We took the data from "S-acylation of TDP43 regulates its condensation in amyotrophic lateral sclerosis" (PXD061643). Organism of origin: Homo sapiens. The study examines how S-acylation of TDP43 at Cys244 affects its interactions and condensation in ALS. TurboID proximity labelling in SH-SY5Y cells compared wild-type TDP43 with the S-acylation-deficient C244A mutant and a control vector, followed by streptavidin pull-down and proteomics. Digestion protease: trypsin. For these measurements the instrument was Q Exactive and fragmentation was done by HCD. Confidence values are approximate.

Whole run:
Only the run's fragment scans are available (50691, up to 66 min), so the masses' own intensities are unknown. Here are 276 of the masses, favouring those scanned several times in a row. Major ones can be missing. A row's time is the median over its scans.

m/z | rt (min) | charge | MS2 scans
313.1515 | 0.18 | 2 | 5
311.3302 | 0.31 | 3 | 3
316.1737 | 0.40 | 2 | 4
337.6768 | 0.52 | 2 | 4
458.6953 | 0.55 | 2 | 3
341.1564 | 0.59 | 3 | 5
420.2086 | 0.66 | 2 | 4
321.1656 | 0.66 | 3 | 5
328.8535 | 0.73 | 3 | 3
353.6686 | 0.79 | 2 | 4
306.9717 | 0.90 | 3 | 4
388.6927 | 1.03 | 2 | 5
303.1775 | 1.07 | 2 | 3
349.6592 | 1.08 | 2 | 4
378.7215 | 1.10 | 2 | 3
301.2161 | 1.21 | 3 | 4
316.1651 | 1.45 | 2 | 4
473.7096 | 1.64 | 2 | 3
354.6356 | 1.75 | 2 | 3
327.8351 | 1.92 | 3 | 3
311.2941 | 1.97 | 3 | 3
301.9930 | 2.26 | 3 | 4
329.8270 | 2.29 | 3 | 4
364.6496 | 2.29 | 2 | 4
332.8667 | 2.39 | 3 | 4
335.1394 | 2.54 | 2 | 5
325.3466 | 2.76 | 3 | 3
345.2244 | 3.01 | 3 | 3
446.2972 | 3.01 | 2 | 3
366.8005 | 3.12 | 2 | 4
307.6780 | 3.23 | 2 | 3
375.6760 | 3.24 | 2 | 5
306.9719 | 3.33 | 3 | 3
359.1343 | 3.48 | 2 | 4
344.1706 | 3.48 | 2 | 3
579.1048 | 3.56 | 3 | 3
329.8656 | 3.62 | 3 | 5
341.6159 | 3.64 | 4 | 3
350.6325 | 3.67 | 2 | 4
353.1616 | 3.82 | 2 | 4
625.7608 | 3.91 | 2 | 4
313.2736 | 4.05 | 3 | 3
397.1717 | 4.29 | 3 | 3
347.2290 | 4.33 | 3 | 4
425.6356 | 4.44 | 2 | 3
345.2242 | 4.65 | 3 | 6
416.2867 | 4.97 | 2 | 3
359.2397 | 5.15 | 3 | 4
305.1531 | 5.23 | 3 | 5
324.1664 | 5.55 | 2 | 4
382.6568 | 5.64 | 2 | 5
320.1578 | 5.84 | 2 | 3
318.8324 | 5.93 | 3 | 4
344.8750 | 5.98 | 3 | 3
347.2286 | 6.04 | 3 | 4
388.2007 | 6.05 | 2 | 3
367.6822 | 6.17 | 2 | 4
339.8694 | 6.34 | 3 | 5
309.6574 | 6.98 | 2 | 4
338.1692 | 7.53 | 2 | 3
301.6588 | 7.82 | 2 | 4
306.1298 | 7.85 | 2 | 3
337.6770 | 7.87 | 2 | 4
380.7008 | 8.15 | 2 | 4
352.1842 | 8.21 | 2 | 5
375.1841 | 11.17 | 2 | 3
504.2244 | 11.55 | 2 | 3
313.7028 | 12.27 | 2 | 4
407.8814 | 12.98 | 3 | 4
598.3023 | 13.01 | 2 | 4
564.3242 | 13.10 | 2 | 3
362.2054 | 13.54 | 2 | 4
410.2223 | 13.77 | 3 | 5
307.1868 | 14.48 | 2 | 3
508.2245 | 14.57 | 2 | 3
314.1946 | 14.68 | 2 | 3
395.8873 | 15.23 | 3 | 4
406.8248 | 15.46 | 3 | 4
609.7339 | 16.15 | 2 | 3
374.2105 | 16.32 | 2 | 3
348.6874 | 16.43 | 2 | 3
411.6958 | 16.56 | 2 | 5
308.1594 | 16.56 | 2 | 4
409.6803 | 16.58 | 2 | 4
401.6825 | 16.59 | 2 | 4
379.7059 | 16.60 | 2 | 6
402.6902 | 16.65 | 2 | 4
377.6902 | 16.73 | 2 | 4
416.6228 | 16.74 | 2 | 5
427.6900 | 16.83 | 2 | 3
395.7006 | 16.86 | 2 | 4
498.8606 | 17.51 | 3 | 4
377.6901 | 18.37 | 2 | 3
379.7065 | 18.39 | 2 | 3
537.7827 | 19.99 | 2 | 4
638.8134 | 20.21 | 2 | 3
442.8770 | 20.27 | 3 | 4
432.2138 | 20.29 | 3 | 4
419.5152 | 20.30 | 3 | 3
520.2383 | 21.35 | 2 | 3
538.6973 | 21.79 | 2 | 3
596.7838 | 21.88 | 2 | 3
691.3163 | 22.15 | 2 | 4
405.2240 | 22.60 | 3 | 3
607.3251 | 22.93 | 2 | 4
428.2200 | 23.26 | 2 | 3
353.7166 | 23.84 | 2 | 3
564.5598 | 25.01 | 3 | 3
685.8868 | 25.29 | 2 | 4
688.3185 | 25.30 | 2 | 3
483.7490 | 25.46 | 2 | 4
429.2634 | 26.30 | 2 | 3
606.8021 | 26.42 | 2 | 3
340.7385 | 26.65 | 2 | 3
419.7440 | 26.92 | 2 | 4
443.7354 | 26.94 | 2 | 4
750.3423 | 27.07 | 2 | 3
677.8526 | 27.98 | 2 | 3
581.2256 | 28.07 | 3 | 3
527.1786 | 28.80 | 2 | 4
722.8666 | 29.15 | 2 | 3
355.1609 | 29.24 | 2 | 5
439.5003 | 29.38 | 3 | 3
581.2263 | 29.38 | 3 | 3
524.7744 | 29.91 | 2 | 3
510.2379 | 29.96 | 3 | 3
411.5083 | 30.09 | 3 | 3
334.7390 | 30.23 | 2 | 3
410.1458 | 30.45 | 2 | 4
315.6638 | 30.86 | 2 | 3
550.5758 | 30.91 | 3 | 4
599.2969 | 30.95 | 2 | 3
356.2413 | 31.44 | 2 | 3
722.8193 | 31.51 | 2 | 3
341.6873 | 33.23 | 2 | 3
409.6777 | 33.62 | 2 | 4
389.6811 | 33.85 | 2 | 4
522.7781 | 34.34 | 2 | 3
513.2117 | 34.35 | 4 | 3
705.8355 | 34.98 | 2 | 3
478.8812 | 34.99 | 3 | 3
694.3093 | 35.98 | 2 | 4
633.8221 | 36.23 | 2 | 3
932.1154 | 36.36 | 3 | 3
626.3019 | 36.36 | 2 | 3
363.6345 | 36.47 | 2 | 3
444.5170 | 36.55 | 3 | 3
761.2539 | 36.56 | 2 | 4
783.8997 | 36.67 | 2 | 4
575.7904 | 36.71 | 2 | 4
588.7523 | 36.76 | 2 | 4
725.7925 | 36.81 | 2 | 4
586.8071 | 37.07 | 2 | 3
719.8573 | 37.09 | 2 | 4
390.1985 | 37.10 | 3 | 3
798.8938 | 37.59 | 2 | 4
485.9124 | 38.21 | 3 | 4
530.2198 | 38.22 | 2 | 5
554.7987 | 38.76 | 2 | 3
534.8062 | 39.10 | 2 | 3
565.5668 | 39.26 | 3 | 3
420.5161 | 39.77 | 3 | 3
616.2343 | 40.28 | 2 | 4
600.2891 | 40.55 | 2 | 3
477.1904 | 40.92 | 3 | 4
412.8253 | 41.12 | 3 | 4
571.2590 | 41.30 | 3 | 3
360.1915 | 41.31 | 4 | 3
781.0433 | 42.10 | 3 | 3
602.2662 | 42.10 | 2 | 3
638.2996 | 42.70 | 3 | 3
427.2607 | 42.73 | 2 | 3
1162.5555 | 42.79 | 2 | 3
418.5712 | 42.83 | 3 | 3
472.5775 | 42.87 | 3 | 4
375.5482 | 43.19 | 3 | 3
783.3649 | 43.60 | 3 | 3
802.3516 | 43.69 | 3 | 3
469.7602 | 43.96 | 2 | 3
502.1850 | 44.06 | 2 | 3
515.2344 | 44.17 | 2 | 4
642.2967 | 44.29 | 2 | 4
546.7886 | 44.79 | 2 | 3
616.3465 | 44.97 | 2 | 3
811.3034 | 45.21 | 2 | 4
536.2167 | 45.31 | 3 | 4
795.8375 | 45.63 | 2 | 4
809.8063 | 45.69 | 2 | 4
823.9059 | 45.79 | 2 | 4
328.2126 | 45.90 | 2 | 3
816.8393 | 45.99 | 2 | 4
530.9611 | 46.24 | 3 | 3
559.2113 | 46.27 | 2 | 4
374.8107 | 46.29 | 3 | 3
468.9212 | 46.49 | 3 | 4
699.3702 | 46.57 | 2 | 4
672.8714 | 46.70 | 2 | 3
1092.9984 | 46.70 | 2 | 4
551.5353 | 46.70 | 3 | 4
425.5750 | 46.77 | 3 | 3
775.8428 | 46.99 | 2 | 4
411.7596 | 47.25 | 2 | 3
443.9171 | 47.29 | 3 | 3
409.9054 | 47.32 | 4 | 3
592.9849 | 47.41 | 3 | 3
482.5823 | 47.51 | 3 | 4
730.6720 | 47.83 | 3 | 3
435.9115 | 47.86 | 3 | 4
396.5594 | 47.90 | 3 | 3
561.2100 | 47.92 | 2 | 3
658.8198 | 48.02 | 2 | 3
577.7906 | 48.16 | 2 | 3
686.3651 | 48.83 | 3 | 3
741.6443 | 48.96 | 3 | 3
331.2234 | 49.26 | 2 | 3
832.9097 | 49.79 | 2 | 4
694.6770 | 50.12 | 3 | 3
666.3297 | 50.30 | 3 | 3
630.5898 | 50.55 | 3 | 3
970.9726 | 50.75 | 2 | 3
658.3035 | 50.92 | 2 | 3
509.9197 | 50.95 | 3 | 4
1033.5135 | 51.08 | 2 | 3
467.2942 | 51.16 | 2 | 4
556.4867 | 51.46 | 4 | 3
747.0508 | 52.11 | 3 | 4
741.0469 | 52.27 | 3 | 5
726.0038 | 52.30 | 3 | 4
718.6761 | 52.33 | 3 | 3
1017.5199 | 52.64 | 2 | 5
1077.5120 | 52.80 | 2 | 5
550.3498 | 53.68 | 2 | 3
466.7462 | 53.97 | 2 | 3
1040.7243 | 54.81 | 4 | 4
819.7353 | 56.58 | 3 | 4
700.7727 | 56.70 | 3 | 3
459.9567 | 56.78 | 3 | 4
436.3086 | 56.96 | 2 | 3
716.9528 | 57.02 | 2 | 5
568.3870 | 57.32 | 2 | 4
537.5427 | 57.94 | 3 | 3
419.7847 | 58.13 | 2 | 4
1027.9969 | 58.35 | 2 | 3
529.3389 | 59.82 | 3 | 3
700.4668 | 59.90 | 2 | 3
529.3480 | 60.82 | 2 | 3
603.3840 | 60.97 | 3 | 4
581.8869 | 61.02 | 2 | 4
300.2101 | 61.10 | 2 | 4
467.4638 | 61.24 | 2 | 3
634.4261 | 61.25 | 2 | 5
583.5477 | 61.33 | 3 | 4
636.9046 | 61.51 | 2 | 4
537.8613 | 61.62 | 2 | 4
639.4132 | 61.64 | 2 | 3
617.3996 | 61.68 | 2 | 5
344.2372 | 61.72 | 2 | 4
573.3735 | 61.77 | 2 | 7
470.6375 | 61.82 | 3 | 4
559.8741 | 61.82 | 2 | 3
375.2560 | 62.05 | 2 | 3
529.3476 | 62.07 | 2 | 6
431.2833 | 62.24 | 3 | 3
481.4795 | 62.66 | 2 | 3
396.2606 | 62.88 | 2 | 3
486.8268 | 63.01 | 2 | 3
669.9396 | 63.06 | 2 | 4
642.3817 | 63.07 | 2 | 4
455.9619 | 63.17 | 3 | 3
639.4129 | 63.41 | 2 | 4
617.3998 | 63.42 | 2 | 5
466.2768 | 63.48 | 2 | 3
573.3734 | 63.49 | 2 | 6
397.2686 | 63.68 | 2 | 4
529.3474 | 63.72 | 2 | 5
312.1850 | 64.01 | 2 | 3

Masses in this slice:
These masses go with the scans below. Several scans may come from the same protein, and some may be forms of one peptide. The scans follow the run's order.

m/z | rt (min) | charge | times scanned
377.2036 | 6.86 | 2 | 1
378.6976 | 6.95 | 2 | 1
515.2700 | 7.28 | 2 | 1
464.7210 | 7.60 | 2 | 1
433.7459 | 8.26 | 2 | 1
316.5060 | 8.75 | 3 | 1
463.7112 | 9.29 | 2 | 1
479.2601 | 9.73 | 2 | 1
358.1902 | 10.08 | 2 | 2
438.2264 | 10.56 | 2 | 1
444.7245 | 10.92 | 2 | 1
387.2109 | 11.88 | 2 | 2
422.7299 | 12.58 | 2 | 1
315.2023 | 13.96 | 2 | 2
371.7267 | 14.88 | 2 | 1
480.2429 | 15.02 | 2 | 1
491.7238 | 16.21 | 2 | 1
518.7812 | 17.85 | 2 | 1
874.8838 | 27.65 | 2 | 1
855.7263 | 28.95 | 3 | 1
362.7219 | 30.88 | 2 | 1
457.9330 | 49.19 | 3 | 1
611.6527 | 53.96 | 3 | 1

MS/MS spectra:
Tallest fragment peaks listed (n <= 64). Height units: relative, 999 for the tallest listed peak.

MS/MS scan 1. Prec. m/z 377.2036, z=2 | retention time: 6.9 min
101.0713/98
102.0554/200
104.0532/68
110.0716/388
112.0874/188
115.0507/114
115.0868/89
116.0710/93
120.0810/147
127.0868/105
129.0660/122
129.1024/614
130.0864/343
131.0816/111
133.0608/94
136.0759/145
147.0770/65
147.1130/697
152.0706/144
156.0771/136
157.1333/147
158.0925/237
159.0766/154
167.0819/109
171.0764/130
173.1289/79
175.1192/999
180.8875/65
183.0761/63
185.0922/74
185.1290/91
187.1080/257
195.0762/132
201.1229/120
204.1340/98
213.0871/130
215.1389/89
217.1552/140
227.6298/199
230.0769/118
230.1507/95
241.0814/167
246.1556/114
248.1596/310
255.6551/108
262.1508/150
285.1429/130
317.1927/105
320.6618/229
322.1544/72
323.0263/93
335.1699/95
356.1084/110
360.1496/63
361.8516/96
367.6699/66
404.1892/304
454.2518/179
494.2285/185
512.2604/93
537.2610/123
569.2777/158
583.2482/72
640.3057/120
Identified fragments:
y1+: 175.1192
H immonium: 110.0716
y1-NH3+: 158.0925
y6++: 320.6618
y4++: 227.6298
R-NH3 immonium: 112.0874
y4+: 454.2518
y5+: 569.2777
a2+: 157.1333
y5++: 285.1429
y2+: 246.1556
y3+: 317.1927
b2+: 185.1290
Shortlist:
1. LADHAAR [0.99]
Protein: Exportin-1 (XPO1, O14980)

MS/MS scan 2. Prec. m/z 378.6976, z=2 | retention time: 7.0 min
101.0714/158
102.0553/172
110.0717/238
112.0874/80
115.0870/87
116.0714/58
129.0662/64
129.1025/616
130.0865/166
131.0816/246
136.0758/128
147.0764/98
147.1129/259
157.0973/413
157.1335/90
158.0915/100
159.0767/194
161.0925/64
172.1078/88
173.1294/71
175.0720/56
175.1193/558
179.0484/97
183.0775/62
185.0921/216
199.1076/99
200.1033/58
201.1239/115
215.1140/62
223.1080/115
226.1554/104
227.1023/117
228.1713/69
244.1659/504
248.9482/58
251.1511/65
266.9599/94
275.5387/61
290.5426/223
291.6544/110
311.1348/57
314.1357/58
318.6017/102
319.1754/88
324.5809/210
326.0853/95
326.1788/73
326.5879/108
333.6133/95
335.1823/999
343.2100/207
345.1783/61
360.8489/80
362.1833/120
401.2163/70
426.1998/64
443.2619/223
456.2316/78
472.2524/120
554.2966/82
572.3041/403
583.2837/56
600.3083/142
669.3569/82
Identified fragments:
y6++: 335.1823
y1-H2O+: 129.1025
y2+: 244.1659
a2+: 157.0973
y5+: 572.3041
y1+: 147.1129
y4+: 443.2619
b2+: 185.0921
E immonium: 102.0553
y1-NH3+: 130.0865
Q immonium: 101.0714
y2-H2O+: 226.1554
y5-H2O+: 554.2966
y6+: 669.3569
y6-H2O++: 326.1788
PEAQ internal: 426.1998
b3+: 314.1357
Shortlist:
1. SPEAQPK [0.98]
Protein: Double-stranded RNA-specific adenosine deaminase (ADAR, P55265)

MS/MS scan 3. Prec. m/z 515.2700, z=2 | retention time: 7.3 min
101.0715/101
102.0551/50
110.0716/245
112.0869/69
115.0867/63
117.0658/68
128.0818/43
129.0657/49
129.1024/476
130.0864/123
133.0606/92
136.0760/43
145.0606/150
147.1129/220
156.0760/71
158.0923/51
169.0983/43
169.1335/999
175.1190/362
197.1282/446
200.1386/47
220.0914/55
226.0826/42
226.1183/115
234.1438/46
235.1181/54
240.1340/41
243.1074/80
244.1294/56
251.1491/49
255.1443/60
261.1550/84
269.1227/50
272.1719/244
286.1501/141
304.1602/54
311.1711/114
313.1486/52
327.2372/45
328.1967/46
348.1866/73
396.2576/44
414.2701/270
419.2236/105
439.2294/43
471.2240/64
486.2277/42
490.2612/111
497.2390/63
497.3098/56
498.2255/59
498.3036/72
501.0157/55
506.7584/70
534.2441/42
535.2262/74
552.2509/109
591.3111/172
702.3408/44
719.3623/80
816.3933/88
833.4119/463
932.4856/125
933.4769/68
Identified fragments:
a2+: 169.1335
y1-H2O+: 129.1024
y8+: 833.4119
b2+: 197.1282
y1+: 147.1129
y6+: 591.3111
y9+: 932.4856
y1-NH3+: 130.0864
b3+: 311.1711
y5+: 490.2612
y4+: 419.2236
Q immonium: 101.0715
y8-NH3+: 816.3933
y2+: 261.1550
y7+: 719.3623
NQ internal: 243.1074
y3+: 348.1866
p-NH3++: 506.7584
y2-NH3+: 244.1294
y7-NH3+: 702.3408
b4+: 439.2294
Shortlist:
1. PVNQTAASNK [0.99]
Protein: Zinc finger CCCH domain-containing protein 14 (ZC3H14, Q6PJT7)

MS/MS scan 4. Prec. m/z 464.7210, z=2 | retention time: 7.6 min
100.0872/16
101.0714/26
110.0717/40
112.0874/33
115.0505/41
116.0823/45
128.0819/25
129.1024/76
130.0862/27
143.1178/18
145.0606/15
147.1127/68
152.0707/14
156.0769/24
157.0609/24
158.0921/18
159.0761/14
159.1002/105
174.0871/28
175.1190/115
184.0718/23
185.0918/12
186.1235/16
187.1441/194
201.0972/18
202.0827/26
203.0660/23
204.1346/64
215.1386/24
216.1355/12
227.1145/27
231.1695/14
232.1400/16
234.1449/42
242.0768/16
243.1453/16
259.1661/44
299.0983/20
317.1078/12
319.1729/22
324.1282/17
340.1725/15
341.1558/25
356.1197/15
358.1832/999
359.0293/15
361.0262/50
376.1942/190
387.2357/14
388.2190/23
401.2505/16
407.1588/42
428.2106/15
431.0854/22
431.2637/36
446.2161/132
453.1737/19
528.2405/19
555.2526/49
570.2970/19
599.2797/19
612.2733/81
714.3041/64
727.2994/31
Identified fragments:
a2+: 187.1441
y1-H2O+: 129.1024
y1+: 147.1127
y6+: 714.3041
H immonium: 110.0717
y1-NH3+: 130.0862
b2+: 215.1386
y5+: 599.2797
y4+: 528.2405
Shortlist:
1. TLDAHEDK [0.90]
Protein: Transducin beta-like protein 3 (TBL3, Q12788)

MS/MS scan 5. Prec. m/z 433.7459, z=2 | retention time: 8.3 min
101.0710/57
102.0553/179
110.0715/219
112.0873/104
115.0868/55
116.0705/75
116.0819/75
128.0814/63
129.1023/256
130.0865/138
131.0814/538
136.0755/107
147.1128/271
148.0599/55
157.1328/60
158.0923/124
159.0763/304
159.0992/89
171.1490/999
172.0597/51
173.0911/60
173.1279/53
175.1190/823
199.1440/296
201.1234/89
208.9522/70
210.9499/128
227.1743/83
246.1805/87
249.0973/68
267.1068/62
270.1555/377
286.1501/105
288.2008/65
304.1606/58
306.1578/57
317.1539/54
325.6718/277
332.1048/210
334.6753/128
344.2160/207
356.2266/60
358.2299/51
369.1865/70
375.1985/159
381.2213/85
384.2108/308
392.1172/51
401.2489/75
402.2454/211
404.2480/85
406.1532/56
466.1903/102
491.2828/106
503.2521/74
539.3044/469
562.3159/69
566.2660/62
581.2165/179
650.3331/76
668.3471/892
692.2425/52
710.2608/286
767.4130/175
Identified fragments:
a2+: 171.1490
y5+: 668.3471
y1+: 175.1190
y4+: 539.3044
y4++: 270.1555
y6++: 384.2108
b2+: 199.1440
y5-H2O++: 325.6718
H immonium: 110.0715
y3+: 402.2454
E immonium: 102.0553
y6+: 767.4130
y5++: 334.6753
y1-NH3+: 158.0923
R-NH3 immonium: 112.0873
y5-H2O+: 650.3331
EH-H2O internal: 249.0973
y2+: 288.2008
EH internal: 267.1068
Shortlist:
1. VVEHNIR [0.99]
Protein: 26S proteasome non-ATPase regulatory subunit 12 (PSMD12, O00232)

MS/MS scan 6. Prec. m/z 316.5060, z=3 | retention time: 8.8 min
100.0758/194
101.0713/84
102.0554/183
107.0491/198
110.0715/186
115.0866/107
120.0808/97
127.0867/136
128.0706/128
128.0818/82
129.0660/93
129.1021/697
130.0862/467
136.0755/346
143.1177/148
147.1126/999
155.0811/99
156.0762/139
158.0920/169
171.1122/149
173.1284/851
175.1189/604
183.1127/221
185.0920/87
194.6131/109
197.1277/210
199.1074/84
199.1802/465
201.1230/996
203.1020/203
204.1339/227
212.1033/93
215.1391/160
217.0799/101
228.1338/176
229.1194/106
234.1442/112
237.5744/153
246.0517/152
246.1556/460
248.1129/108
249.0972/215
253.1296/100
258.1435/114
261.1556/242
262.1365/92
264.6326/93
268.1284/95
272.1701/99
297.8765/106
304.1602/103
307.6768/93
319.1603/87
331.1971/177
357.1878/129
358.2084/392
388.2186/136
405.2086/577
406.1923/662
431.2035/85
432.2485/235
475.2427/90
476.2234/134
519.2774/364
Identified fragments:
y1+: 147.1126
y1-H2O+: 129.1021
y1-NH3+: 130.0862
y4+: 358.2084
y3+: 261.1556
y2+: 204.1339
b2-NH3+: 249.0972
H immonium: 110.0715
y5++: 228.1338
b4-NH3+: 476.2234
b2-H2O+: 248.1129
PGG internal: 212.1033
b4-H2O+: 475.2427
a1+: 101.0713
Shortlist:
1. QHLNPPGGK [0.99]
Protein: Jupiter microtubule associated homolog 2 (JPT2, Q9H910)

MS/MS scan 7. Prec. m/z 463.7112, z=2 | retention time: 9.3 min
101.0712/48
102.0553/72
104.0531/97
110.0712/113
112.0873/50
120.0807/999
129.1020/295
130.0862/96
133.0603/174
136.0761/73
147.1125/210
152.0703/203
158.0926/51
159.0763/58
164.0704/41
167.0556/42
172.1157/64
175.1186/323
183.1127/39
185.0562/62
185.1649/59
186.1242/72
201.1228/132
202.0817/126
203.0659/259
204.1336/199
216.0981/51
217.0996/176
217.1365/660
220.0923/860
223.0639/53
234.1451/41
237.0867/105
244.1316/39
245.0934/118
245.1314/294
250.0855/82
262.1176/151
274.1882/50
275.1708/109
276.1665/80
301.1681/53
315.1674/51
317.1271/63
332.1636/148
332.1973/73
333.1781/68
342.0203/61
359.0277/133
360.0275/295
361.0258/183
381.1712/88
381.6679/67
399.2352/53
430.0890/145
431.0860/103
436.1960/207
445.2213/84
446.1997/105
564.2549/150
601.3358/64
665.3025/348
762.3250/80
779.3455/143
Identified fragments:
F immonium: 120.0807
y5+: 665.3025
y1+: 175.1186
y3+: 436.1960
b2+: 262.1176
y4+: 564.2549
y6+: 779.3455
b2-NH3+: 245.0934
y6-H2O++: 381.1712
y6-NH3+: 762.3250
y2+: 276.1665
y1-NH3+: 158.0926
R-NH3 immonium: 112.0873
Q immonium: 101.0712
Shortlist:
1. FNTQC(cam)TR [0.99]
Protein: Zinc finger CCCH domain-containing protein 14 (ZC3H14, Q6PJT7)

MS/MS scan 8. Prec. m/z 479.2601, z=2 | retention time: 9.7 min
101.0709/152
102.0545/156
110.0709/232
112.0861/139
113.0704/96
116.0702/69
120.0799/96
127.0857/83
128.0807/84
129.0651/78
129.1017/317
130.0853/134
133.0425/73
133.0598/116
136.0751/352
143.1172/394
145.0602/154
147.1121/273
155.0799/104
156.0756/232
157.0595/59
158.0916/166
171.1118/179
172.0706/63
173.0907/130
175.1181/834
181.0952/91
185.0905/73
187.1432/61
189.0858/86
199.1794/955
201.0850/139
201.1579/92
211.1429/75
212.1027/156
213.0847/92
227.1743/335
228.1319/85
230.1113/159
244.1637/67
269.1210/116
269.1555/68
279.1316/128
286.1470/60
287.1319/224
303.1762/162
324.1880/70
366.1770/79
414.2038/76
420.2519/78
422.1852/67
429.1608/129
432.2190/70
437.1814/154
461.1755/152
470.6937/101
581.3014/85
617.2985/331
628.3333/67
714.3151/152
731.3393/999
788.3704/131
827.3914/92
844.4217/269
Identified fragments:
y6+: 731.3393
a2+: 199.1794
y1+: 175.1181
b2+: 227.1743
y5+: 617.2985
y7+: 844.4217
y1-NH3+: 158.0916
y2+: 303.1762
E immonium: 102.0545
y6-NH3+: 714.3151
Q immonium: 101.0709
R-NH3 immonium: 112.0861
y7-NH3+: 827.3914
LN internal: 228.1319
y6++: 366.1770
y3-H2O+: 414.2038
b3-NH3+: 324.1880
y3+: 432.2190
NG internal: 172.0706
y2-NH3+: 286.1470
Shortlist:
1. ILNGQEQR [0.98]
Protein: Structural maintenance of chromosomes flexible hinge domain-containing protein 1 (SMCHD1, A6NHR9)

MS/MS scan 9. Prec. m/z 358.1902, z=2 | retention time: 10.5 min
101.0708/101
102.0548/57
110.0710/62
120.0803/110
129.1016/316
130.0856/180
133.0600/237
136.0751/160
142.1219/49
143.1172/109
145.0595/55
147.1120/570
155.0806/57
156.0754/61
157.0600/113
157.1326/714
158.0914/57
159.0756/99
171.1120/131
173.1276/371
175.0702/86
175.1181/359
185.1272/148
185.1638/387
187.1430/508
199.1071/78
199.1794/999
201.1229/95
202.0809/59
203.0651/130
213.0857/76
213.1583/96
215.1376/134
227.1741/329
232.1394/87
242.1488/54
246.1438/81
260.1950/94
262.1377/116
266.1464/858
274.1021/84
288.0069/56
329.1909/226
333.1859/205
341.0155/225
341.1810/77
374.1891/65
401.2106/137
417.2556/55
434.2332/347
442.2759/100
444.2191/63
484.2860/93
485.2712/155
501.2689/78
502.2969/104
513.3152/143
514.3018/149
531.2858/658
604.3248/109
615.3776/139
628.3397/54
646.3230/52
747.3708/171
Identified fragments:
y1+: 175.1181
y3+: 329.1909
y5+: 513.3152
b2+: 203.0651
y4+: 442.2759
a2+: 175.0702
b3+: 274.1021
y1-NH3+: 158.0914
y6+: 628.3397
Shortlist:
1. SDAIGPR [0.90]
Protein: Protein FRG1 (FRG1, Q14331)

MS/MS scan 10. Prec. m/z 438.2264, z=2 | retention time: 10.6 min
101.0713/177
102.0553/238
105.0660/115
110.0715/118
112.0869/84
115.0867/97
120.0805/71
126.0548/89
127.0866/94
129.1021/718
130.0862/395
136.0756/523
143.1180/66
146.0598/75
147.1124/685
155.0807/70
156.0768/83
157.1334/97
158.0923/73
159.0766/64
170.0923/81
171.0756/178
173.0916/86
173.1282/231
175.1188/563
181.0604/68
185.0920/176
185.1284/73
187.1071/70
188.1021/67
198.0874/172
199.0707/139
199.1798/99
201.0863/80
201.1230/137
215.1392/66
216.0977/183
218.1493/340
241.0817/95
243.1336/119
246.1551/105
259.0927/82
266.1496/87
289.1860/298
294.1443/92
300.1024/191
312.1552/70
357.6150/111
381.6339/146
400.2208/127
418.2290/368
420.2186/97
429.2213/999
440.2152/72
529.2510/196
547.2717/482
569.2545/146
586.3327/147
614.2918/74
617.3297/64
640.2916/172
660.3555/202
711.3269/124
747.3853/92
Identified fragments:
p-H2O++: 429.2213
y1-H2O+: 129.1021
y1+: 147.1124
y5+: 547.2717
y1-NH3+: 130.0862
y4+: 418.2290
y2+: 218.1493
y3+: 289.1860
E immonium: 102.0553
y6+: 660.3555
b2+: 216.0977
a1+: 101.0713
b6-H2O+: 640.2916
b2-H2O+: 198.0874
b5-H2O+: 569.2545
b2-NH3+: 199.0707
y2-NH3+: 201.1230
y4-H2O+: 400.2208
b7-H2O+: 711.3269
LE internal: 243.1336
EE-H2O internal: 241.0817
y7+: 747.3853
EA-CO internal: 173.0916
EE internal: 259.0927
EA internal: 201.0863
b4-H2O+: 440.2152
b3-NH3+: 312.1552
a2+: 188.1021
LE-CO internal: 215.1392
Shortlist:
1. QSLEEAAK [0.99]
Protein: Desmoplakin (DSP, P15924)

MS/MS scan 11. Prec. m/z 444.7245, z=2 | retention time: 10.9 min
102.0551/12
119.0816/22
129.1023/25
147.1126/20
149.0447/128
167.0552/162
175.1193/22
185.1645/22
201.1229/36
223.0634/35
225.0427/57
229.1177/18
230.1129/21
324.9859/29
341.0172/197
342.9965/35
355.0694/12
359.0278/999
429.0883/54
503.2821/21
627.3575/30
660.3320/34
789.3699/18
Identified fragments:
a2+: 201.1229
y5+: 660.3320
y1+: 175.1193
b2+: 229.1177
y6+: 789.3699
E immonium: 102.0551
Shortlist:
1. VEEELNR [0.80]
2. VEEENIR [0.10]
The evidence is split between these peptides.
Protein: Desmoplakin (DSP, P15924) (or a close relative), if the peptide is right

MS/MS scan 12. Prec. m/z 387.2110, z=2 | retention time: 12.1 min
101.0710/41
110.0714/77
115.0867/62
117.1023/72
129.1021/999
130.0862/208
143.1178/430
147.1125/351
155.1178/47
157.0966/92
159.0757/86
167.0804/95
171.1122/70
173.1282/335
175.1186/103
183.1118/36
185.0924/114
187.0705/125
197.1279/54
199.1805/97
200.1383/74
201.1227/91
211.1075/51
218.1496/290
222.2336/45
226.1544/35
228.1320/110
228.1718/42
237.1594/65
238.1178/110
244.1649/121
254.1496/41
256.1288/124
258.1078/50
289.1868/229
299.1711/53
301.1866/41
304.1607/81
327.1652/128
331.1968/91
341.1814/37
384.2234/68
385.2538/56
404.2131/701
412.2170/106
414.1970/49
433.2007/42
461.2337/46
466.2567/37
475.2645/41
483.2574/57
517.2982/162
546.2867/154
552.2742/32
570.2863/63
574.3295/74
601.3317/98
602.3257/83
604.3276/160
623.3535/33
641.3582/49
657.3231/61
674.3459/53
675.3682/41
Identified fragments:
a2+: 129.1021
y1+: 147.1125
y1-NH3+: 130.0862
y6+: 546.2867
GAPT internal: 327.1652
PTG internal: 256.1288
b3+: 228.1320
PTG-H2O internal: 238.1178
b2+: 157.0966
a3+: 200.1383
b7+: 570.2863
y8-NH3+: 657.3231
b6+: 483.2574
y8+: 674.3459
b7-H2O+: 552.2742
Shortlist:
1. VGAPTGSGK [0.98]
Protein: U5 small nuclear ribonucleoprotein 200 kDa helicase (SNRNP200, O75643)

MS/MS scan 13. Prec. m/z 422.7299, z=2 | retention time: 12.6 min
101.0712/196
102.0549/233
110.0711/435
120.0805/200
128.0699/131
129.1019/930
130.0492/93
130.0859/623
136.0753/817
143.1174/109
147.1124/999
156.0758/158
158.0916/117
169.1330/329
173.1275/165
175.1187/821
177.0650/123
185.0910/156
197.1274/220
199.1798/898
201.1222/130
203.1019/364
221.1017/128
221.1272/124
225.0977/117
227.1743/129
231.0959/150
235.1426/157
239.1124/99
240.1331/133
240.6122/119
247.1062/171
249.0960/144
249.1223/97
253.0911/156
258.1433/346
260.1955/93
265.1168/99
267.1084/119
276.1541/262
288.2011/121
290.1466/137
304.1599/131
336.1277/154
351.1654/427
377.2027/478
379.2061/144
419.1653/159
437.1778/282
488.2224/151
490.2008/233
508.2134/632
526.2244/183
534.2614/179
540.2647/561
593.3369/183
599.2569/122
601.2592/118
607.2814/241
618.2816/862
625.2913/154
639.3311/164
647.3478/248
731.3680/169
Identified fragments:
a2+: 199.1798
y5+: 618.2816
y1+: 175.1187
E immonium: 102.0549
Q immonium: 101.0712
y6+: 731.3680
y2+: 304.1599
b2+: 227.1743
y5-NH3+: 601.2592
y1-NH3+: 158.0916
Shortlist:
1. LLDAQER [0.20]
2. LLAENER [0.15]
3. LLADQER [0.15]
4. ILNDQNK [0.05]
The evidence is split between these peptides.

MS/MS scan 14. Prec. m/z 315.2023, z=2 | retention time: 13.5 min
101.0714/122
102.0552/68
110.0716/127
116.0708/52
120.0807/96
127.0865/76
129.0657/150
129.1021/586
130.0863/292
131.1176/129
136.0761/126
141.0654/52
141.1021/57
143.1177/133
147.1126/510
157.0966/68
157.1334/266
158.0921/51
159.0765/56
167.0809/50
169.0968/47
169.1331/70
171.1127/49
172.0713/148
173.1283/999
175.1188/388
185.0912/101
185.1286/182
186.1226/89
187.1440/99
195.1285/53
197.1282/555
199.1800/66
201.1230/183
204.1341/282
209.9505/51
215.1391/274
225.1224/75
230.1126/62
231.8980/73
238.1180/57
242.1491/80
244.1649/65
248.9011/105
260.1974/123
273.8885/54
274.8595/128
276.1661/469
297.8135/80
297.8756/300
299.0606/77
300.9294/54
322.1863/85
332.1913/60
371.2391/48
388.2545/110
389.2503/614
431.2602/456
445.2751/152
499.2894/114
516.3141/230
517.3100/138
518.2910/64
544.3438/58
Identified fragments:
y1-H2O+: 129.1021
y1+: 147.1126
y1-NH3+: 130.0863
y2+: 204.1341
a2+: 157.1334
y6+: 516.3141
b2+: 185.1286
y5+: 445.2751
y6-NH3+: 499.2894
y4+: 388.2545
y2-H2O+: 186.1226
b3+: 242.1491
Shortlist:
1. LAGALGK [0.95]
Protein: Nucleolar protein 11 (NOL11, Q9H8H0)

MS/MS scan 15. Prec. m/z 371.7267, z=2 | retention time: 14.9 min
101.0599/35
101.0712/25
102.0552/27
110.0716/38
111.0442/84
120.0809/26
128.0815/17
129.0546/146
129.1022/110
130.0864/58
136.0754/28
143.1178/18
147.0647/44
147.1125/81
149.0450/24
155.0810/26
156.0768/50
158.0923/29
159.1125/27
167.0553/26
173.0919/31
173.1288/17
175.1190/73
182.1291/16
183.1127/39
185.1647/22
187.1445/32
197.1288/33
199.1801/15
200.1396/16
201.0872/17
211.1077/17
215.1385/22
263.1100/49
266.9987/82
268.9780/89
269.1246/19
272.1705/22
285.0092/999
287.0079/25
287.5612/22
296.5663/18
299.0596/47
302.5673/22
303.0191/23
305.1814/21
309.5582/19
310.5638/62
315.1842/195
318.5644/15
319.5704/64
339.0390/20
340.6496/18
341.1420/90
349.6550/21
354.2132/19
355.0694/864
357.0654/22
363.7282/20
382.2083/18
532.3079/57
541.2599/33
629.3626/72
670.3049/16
Identified fragments:
y7++: 315.1842
y1-H2O+: 129.1022
y1+: 147.1125
y7+: 629.3626
y1-NH3+: 130.0864
y6+: 532.3079
a5+: 354.2132
b5+: 382.2083
Shortlist:
1. IPGGGITK [0.80]
2. LPQVSAK [0.10]
The evidence is split between these peptides.
Protein: Proteasome assembly chaperone 2 (PSMG2, Q969U7), if the peptide is right

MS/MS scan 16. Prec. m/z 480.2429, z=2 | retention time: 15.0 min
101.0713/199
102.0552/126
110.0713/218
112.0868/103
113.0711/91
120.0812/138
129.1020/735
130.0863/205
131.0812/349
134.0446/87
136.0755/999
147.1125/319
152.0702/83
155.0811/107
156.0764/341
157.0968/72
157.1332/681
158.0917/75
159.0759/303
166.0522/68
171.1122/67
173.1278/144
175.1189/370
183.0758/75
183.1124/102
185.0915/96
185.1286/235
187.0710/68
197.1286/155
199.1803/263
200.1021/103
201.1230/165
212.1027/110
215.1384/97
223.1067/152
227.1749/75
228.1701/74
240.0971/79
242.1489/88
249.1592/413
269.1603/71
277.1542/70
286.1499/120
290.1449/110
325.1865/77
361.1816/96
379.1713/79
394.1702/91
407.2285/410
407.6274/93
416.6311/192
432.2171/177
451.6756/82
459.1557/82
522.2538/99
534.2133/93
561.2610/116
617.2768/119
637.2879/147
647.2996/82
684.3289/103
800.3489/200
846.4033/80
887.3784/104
Identified fragments:
a2+: 157.1332
y1+: 175.1189
b2+: 185.1286
Q immonium: 101.0713
E immonium: 102.0552
y2+: 290.1449
R-NH3 immonium: 112.0868
y4+: 534.2133
y5+: 647.2996
y7+: 846.4033
y6-H2O++: 379.1713
y1-NH3+: 158.0917
Shortlist:
1. LAQIEDDR [0.85]
Protein: Structural maintenance of chromosomes flexible hinge domain-containing protein 1 (SMCHD1, A6NHR9)

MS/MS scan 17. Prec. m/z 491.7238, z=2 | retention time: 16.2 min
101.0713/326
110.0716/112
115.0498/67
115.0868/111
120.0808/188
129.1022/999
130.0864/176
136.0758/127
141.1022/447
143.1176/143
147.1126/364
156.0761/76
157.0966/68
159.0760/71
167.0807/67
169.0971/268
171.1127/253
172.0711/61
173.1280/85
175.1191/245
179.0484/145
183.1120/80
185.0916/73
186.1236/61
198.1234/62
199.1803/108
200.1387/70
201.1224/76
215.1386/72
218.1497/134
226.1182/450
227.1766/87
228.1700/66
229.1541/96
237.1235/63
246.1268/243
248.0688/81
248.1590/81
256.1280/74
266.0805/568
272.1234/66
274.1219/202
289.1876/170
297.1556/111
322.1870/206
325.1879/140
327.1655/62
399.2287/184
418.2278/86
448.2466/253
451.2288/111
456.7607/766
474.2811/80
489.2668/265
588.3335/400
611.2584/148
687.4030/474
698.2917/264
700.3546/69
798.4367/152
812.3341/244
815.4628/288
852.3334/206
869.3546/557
Identified fragments:
y7+: 869.3546
y5+: 698.2917
b2+: 171.1127
y1+: 175.1191
y6+: 812.3341
y2+: 322.1870
y7-NH3+: 852.3334
F immonium: 120.0808
y4+: 611.2584
a2+: 143.1176
y3+: 451.2288
Shortlist:
1. LGNSC(cam)EFR [0.99]
Protein: Double-stranded RNA-specific adenosine deaminase (ADAR, P55265)
Another precursor seems to contribute: APQVVAEAAK, 2+, precursor 492.28. Ions: y1+ 147.1126, b2+ 169.0971, y2+ 218.1497, y3+ 289.1876, b3+ 297.1556, y4+ 418.2278, y5+ 489.2668, y6+ 588.3335, y7+ 687.4030, y8+ 815.4628

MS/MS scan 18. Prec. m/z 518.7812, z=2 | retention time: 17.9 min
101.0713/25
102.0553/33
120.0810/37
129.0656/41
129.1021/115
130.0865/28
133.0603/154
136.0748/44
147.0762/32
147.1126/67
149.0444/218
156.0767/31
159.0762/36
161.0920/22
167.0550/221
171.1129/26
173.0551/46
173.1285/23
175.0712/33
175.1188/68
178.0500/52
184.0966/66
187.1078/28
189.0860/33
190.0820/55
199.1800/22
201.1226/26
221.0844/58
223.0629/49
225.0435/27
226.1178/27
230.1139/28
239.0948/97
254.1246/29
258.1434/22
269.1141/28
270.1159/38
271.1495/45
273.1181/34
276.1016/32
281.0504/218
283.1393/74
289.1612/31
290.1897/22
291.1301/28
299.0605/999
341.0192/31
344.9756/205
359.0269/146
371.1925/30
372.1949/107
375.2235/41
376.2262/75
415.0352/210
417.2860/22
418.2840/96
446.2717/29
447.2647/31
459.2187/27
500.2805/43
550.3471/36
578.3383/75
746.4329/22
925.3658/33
Identified fragments:
y1+: 133.0603
b5+: 578.3383
b2+: 271.1495
a5+: 550.3471
y3-H2O+: 273.1181
b2-NH3+: 254.1246
y3+: 291.1301
y5+: 459.2187
b7+: 746.4329
Shortlist:
1. NRPPLPAGTN [0.50]
Protein: Lamina-associated polypeptide 2, isoform alpha (TMPO, P42166), if the peptide is right

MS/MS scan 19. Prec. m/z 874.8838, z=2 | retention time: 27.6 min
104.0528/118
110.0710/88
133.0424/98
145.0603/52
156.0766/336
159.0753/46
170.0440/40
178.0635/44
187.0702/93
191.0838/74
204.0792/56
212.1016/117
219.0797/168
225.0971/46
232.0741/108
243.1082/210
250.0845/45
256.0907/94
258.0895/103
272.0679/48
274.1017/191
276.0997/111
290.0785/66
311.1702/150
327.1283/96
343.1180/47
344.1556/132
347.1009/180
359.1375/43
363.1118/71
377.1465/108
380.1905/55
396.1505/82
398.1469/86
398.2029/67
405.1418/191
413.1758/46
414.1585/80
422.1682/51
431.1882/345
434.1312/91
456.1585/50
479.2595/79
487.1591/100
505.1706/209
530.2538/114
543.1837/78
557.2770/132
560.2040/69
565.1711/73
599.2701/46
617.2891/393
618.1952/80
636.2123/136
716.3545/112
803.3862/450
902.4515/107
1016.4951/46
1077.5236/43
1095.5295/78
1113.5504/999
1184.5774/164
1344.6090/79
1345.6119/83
Identified fragments:
y11+: 1113.5504
y8+: 803.3862
y6+: 617.2891
y4+: 431.1882
y1+: 156.0766
y2+: 243.1082
SGE internal: 274.1017
b4+: 405.1418
GEC(cam) internal: 347.1009
b2+: 219.0797
y12+: 1184.5774
PNV internal: 311.1702
b6+: 636.2123
y11++: 557.2770
y3+: 344.1556
M immonium: 104.0528
PN internal: 212.1016
y5+: 530.2538
y7+: 716.3545
b3+: 276.0997
a4+: 377.1465
C(cam)A internal: 232.0741
y9+: 902.4515
b3-H2O+: 258.0895
C(cam) immonium: 133.0424
SGE-H2O internal: 256.0907
GE internal: 187.0702
SGEC(cam) internal: 434.1312
H immonium: 110.0710
y13+ 13C: 1345.6119
b6-H2O+: 618.1952
y13+: 1344.6090
y11-H2O+: 1095.5295
a2+: 191.0838
b5+: 565.1711
PNVS internal: 398.2029
EC(cam) internal: 290.0785
C(cam)A-CO internal: 204.0792
SG internal: 145.0603
EC(cam)-H2O internal: 272.0679
y2-H2O+: 225.0971
y10+: 1016.4951
y4-H2O+: 413.1758
y6-H2O+: 599.2701
GE-CO internal: 159.0753
Shortlist:
1. MSGEC(cam)APNVSVSVSTSH [0.99]
Protein: Keratin, type II cytoskeletal 1 (KRT1, P04264) (or a close relative), a common contaminant

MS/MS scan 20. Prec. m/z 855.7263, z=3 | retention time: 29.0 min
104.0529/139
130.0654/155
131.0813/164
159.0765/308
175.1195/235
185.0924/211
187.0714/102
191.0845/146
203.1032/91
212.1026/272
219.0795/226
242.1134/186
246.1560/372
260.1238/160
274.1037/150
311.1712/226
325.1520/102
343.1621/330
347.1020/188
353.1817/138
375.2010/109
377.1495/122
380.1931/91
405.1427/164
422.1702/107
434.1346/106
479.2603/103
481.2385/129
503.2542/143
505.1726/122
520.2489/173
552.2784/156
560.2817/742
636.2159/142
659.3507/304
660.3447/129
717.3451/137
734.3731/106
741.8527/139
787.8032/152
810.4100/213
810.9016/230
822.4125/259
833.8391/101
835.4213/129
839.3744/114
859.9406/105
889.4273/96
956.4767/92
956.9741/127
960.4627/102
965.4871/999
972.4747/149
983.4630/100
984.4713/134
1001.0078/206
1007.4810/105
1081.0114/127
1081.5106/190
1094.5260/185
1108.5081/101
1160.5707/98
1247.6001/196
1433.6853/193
Against scan 19, the neutral mass is about 816.40 Da heavier. The peaks in common include scan 19's b2+, b4+ and b6+. Shifted by that mass, divided by the ion's charge: scan 19's y1+ to 972.4747 (y10+ here), y3+ to 1160.5707 (y12+ here), y4+ to 1247.6001 (y13+ here), y6+ to 1433.6853 (y15+ here), y11++ to 965.4871 (y20++ here).
Identified fragments:
y20++: 965.4871
y1+: 175.1195
b2+: 219.0795
PNV internal: 311.1712
y17++: 810.4100
y21++: 1001.0078
y13+: 1247.6001
y15+: 1433.6853
y22++ 13C: 1081.5106
GEC(cam) internal: 347.1020
y6+: 520.2489
b4+: 405.1427
SGE internal: 274.1037
y10+: 972.4747
a2+: 191.0845
b6+: 636.2159
M immonium: 104.0529
y15++: 717.3451
y9+: 835.4213
y20-NH3++: 956.9741
y22++: 1081.0114
a4+: 377.1495
SGEC(cam) internal: 434.1346
y8+: 734.3731
y18++: 859.9406
y12+: 1160.5707
y20-H2O++: 956.4767
Shortlist:
1. MSGEC(cam)APNVSVSVSTSHTTISGGGSR [0.99]
Protein: Keratin, type II cytoskeletal 1 (KRT1, P04264) (or a close relative), a common contaminant

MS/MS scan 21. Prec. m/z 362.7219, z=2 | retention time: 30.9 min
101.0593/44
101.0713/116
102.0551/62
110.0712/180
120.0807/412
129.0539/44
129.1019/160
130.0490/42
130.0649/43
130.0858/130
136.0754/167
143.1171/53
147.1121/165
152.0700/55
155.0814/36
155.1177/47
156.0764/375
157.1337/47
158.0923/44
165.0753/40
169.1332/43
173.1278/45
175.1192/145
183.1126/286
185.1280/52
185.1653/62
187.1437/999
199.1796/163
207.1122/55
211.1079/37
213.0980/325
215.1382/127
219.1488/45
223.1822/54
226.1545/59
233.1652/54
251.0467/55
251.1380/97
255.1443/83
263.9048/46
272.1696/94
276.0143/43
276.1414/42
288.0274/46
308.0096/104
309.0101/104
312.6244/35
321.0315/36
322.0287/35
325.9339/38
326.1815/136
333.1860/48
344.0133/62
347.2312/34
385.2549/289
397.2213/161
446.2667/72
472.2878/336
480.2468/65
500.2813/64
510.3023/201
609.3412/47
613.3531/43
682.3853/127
Identified fragments:
a2+: 187.1437
y1+: 156.0764
y2+: 213.0980
y5+: 510.3023
H immonium: 110.0712
y4+: 397.2213
y3+: 326.1815
b2+: 215.1382
Shortlist:
1. TIIALGH [0.98]
Protein: Cullin-associated NEDD8-dissociated protein 1 (CAND1, Q86VP6)

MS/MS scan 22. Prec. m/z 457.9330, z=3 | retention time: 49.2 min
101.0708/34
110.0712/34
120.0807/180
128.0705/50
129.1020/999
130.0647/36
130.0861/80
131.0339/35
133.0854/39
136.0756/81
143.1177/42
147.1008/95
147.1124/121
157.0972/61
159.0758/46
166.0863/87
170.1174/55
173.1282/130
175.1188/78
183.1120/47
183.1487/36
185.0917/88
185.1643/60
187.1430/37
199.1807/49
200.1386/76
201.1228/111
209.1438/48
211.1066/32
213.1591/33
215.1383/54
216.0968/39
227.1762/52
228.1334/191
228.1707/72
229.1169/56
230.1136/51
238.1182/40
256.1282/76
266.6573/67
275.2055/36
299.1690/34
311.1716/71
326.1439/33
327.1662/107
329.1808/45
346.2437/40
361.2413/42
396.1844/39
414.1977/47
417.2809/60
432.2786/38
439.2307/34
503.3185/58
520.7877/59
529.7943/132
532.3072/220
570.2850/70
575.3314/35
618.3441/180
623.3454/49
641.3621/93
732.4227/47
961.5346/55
Identified fragments:
y1-H2O+: 129.1020
y10++: 529.7943
y1+: 147.1124
y1-NH3+: 130.0861
a2+: 185.1643
y10-H2O++: 520.7877
y3++: 187.1430
b2+: 213.1591
Shortlist:
1. VLTPSAVSDELIK [0.45]
2. VVGQISGLQETLK [0.25]
The evidence is split between these peptides.
Protein: Translation initiation factor eIF2B subunit alpha (EIF2B1, Q14232), if the peptide is right

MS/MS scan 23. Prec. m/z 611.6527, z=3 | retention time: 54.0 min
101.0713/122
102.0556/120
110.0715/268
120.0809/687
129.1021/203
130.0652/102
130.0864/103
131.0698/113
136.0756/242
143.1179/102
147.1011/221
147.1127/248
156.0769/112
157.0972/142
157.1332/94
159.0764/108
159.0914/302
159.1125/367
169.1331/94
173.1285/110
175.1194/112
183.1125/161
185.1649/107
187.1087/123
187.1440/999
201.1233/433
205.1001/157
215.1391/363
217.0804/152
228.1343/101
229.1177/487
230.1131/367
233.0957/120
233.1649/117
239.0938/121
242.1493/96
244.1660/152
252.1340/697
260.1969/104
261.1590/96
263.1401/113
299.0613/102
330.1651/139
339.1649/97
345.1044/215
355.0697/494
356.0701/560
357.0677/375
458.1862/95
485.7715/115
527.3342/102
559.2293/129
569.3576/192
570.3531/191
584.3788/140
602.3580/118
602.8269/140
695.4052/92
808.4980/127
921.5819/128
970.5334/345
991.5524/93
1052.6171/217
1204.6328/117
Identified fragments:
y3++: 187.1440
F immonium: 120.0809
b2+: 229.1177
a2+: 201.1233
y8+: 970.5334
H immonium: 110.0715
y1+: 147.1127
y1-H2O+: 129.1021
y10++: 602.8269
SEL internal: 330.1651
E immonium: 102.0556
y10+: 1204.6328
y8++: 485.7715
y2+: 260.1969
y1-NH3+: 130.0864
Shortlist:
1. IDASELSFPFHESILK [0.90]
Protein: Lamina-associated polypeptide 2, isoform alpha (TMPO, P42166)

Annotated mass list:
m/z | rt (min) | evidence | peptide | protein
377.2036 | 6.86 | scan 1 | LADHAAR | XPO1
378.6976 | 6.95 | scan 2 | SPEAQPK | ADAR
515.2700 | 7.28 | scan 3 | PVNQTAASNK | ZC3H14
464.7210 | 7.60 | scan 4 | TLDAHEDK | TBL3
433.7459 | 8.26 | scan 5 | VVEHNIR | PSMD12
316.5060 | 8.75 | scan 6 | QHLNPPGGK | JPT2
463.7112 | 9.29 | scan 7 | FNTQC(cam)TR | ZC3H14
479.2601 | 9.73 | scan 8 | ILNGQEQR | SMCHD1
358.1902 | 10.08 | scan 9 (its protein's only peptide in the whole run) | SDAIGPR | FRG1 (rests on one peptide)
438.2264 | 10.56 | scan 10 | QSLEEAAK | DSP
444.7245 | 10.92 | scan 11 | VEEELNR (uncertain) | DSP (or a close relative), if the peptide is right
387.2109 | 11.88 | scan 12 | VGAPTGSGK | SNRNP200
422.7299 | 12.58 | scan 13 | LLDAQER (only a guess) | -
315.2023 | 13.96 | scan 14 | LAGALGK | NOL11
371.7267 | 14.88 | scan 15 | IPGGGITK (uncertain) | PSMG2, if the peptide is right
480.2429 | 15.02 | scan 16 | LAQIEDDR | SMCHD1
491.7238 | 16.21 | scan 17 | LGNSC(cam)EFR | ADAR
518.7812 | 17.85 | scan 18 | NRPPLPAGTN (only a guess) | TMPO, if the peptide is right
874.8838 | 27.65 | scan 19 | MSGEC(cam)APNVSVSVSTSH | KRT1 (or a close relative), a contaminant
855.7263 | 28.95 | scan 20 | MSGEC(cam)APNVSVSVSTSHTTISGGGSR | KRT1 (or a close relative), a contaminant
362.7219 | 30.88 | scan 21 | TIIALGH | CAND1
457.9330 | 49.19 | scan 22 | VLTPSAVSDELIK (only a guess) | EIF2B1, if the peptide is right
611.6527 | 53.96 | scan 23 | IDASELSFPFHESILK | TMPO

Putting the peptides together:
- Scans 2 and 17: 2 peptides of Double-stranded RNA-specific adenosine deaminase (ADAR, P55265). These scans cover residues 626-633 and 825-831 of its 1226 residues.
- Scans 3 and 7: 2 peptides of Zinc finger CCCH domain-containing protein 14 (ZC3H14, Q6PJT7). These scans cover residues 546-555 and 703-709 of its 736 residues.
- Scans 8 and 16: 2 peptides of Structural maintenance of chromosomes flexible hinge domain-containing protein 1 (SMCHD1, A6NHR9). These scans cover residues 545-552 and 1729-1736 of its 2005 residues.
- Scans 19 and 20: 2 peptides of Keratin, type II cytoskeletal 1 (KRT1, P04264), a common contaminant. These scans cover residues 493-518 of its 644 residues.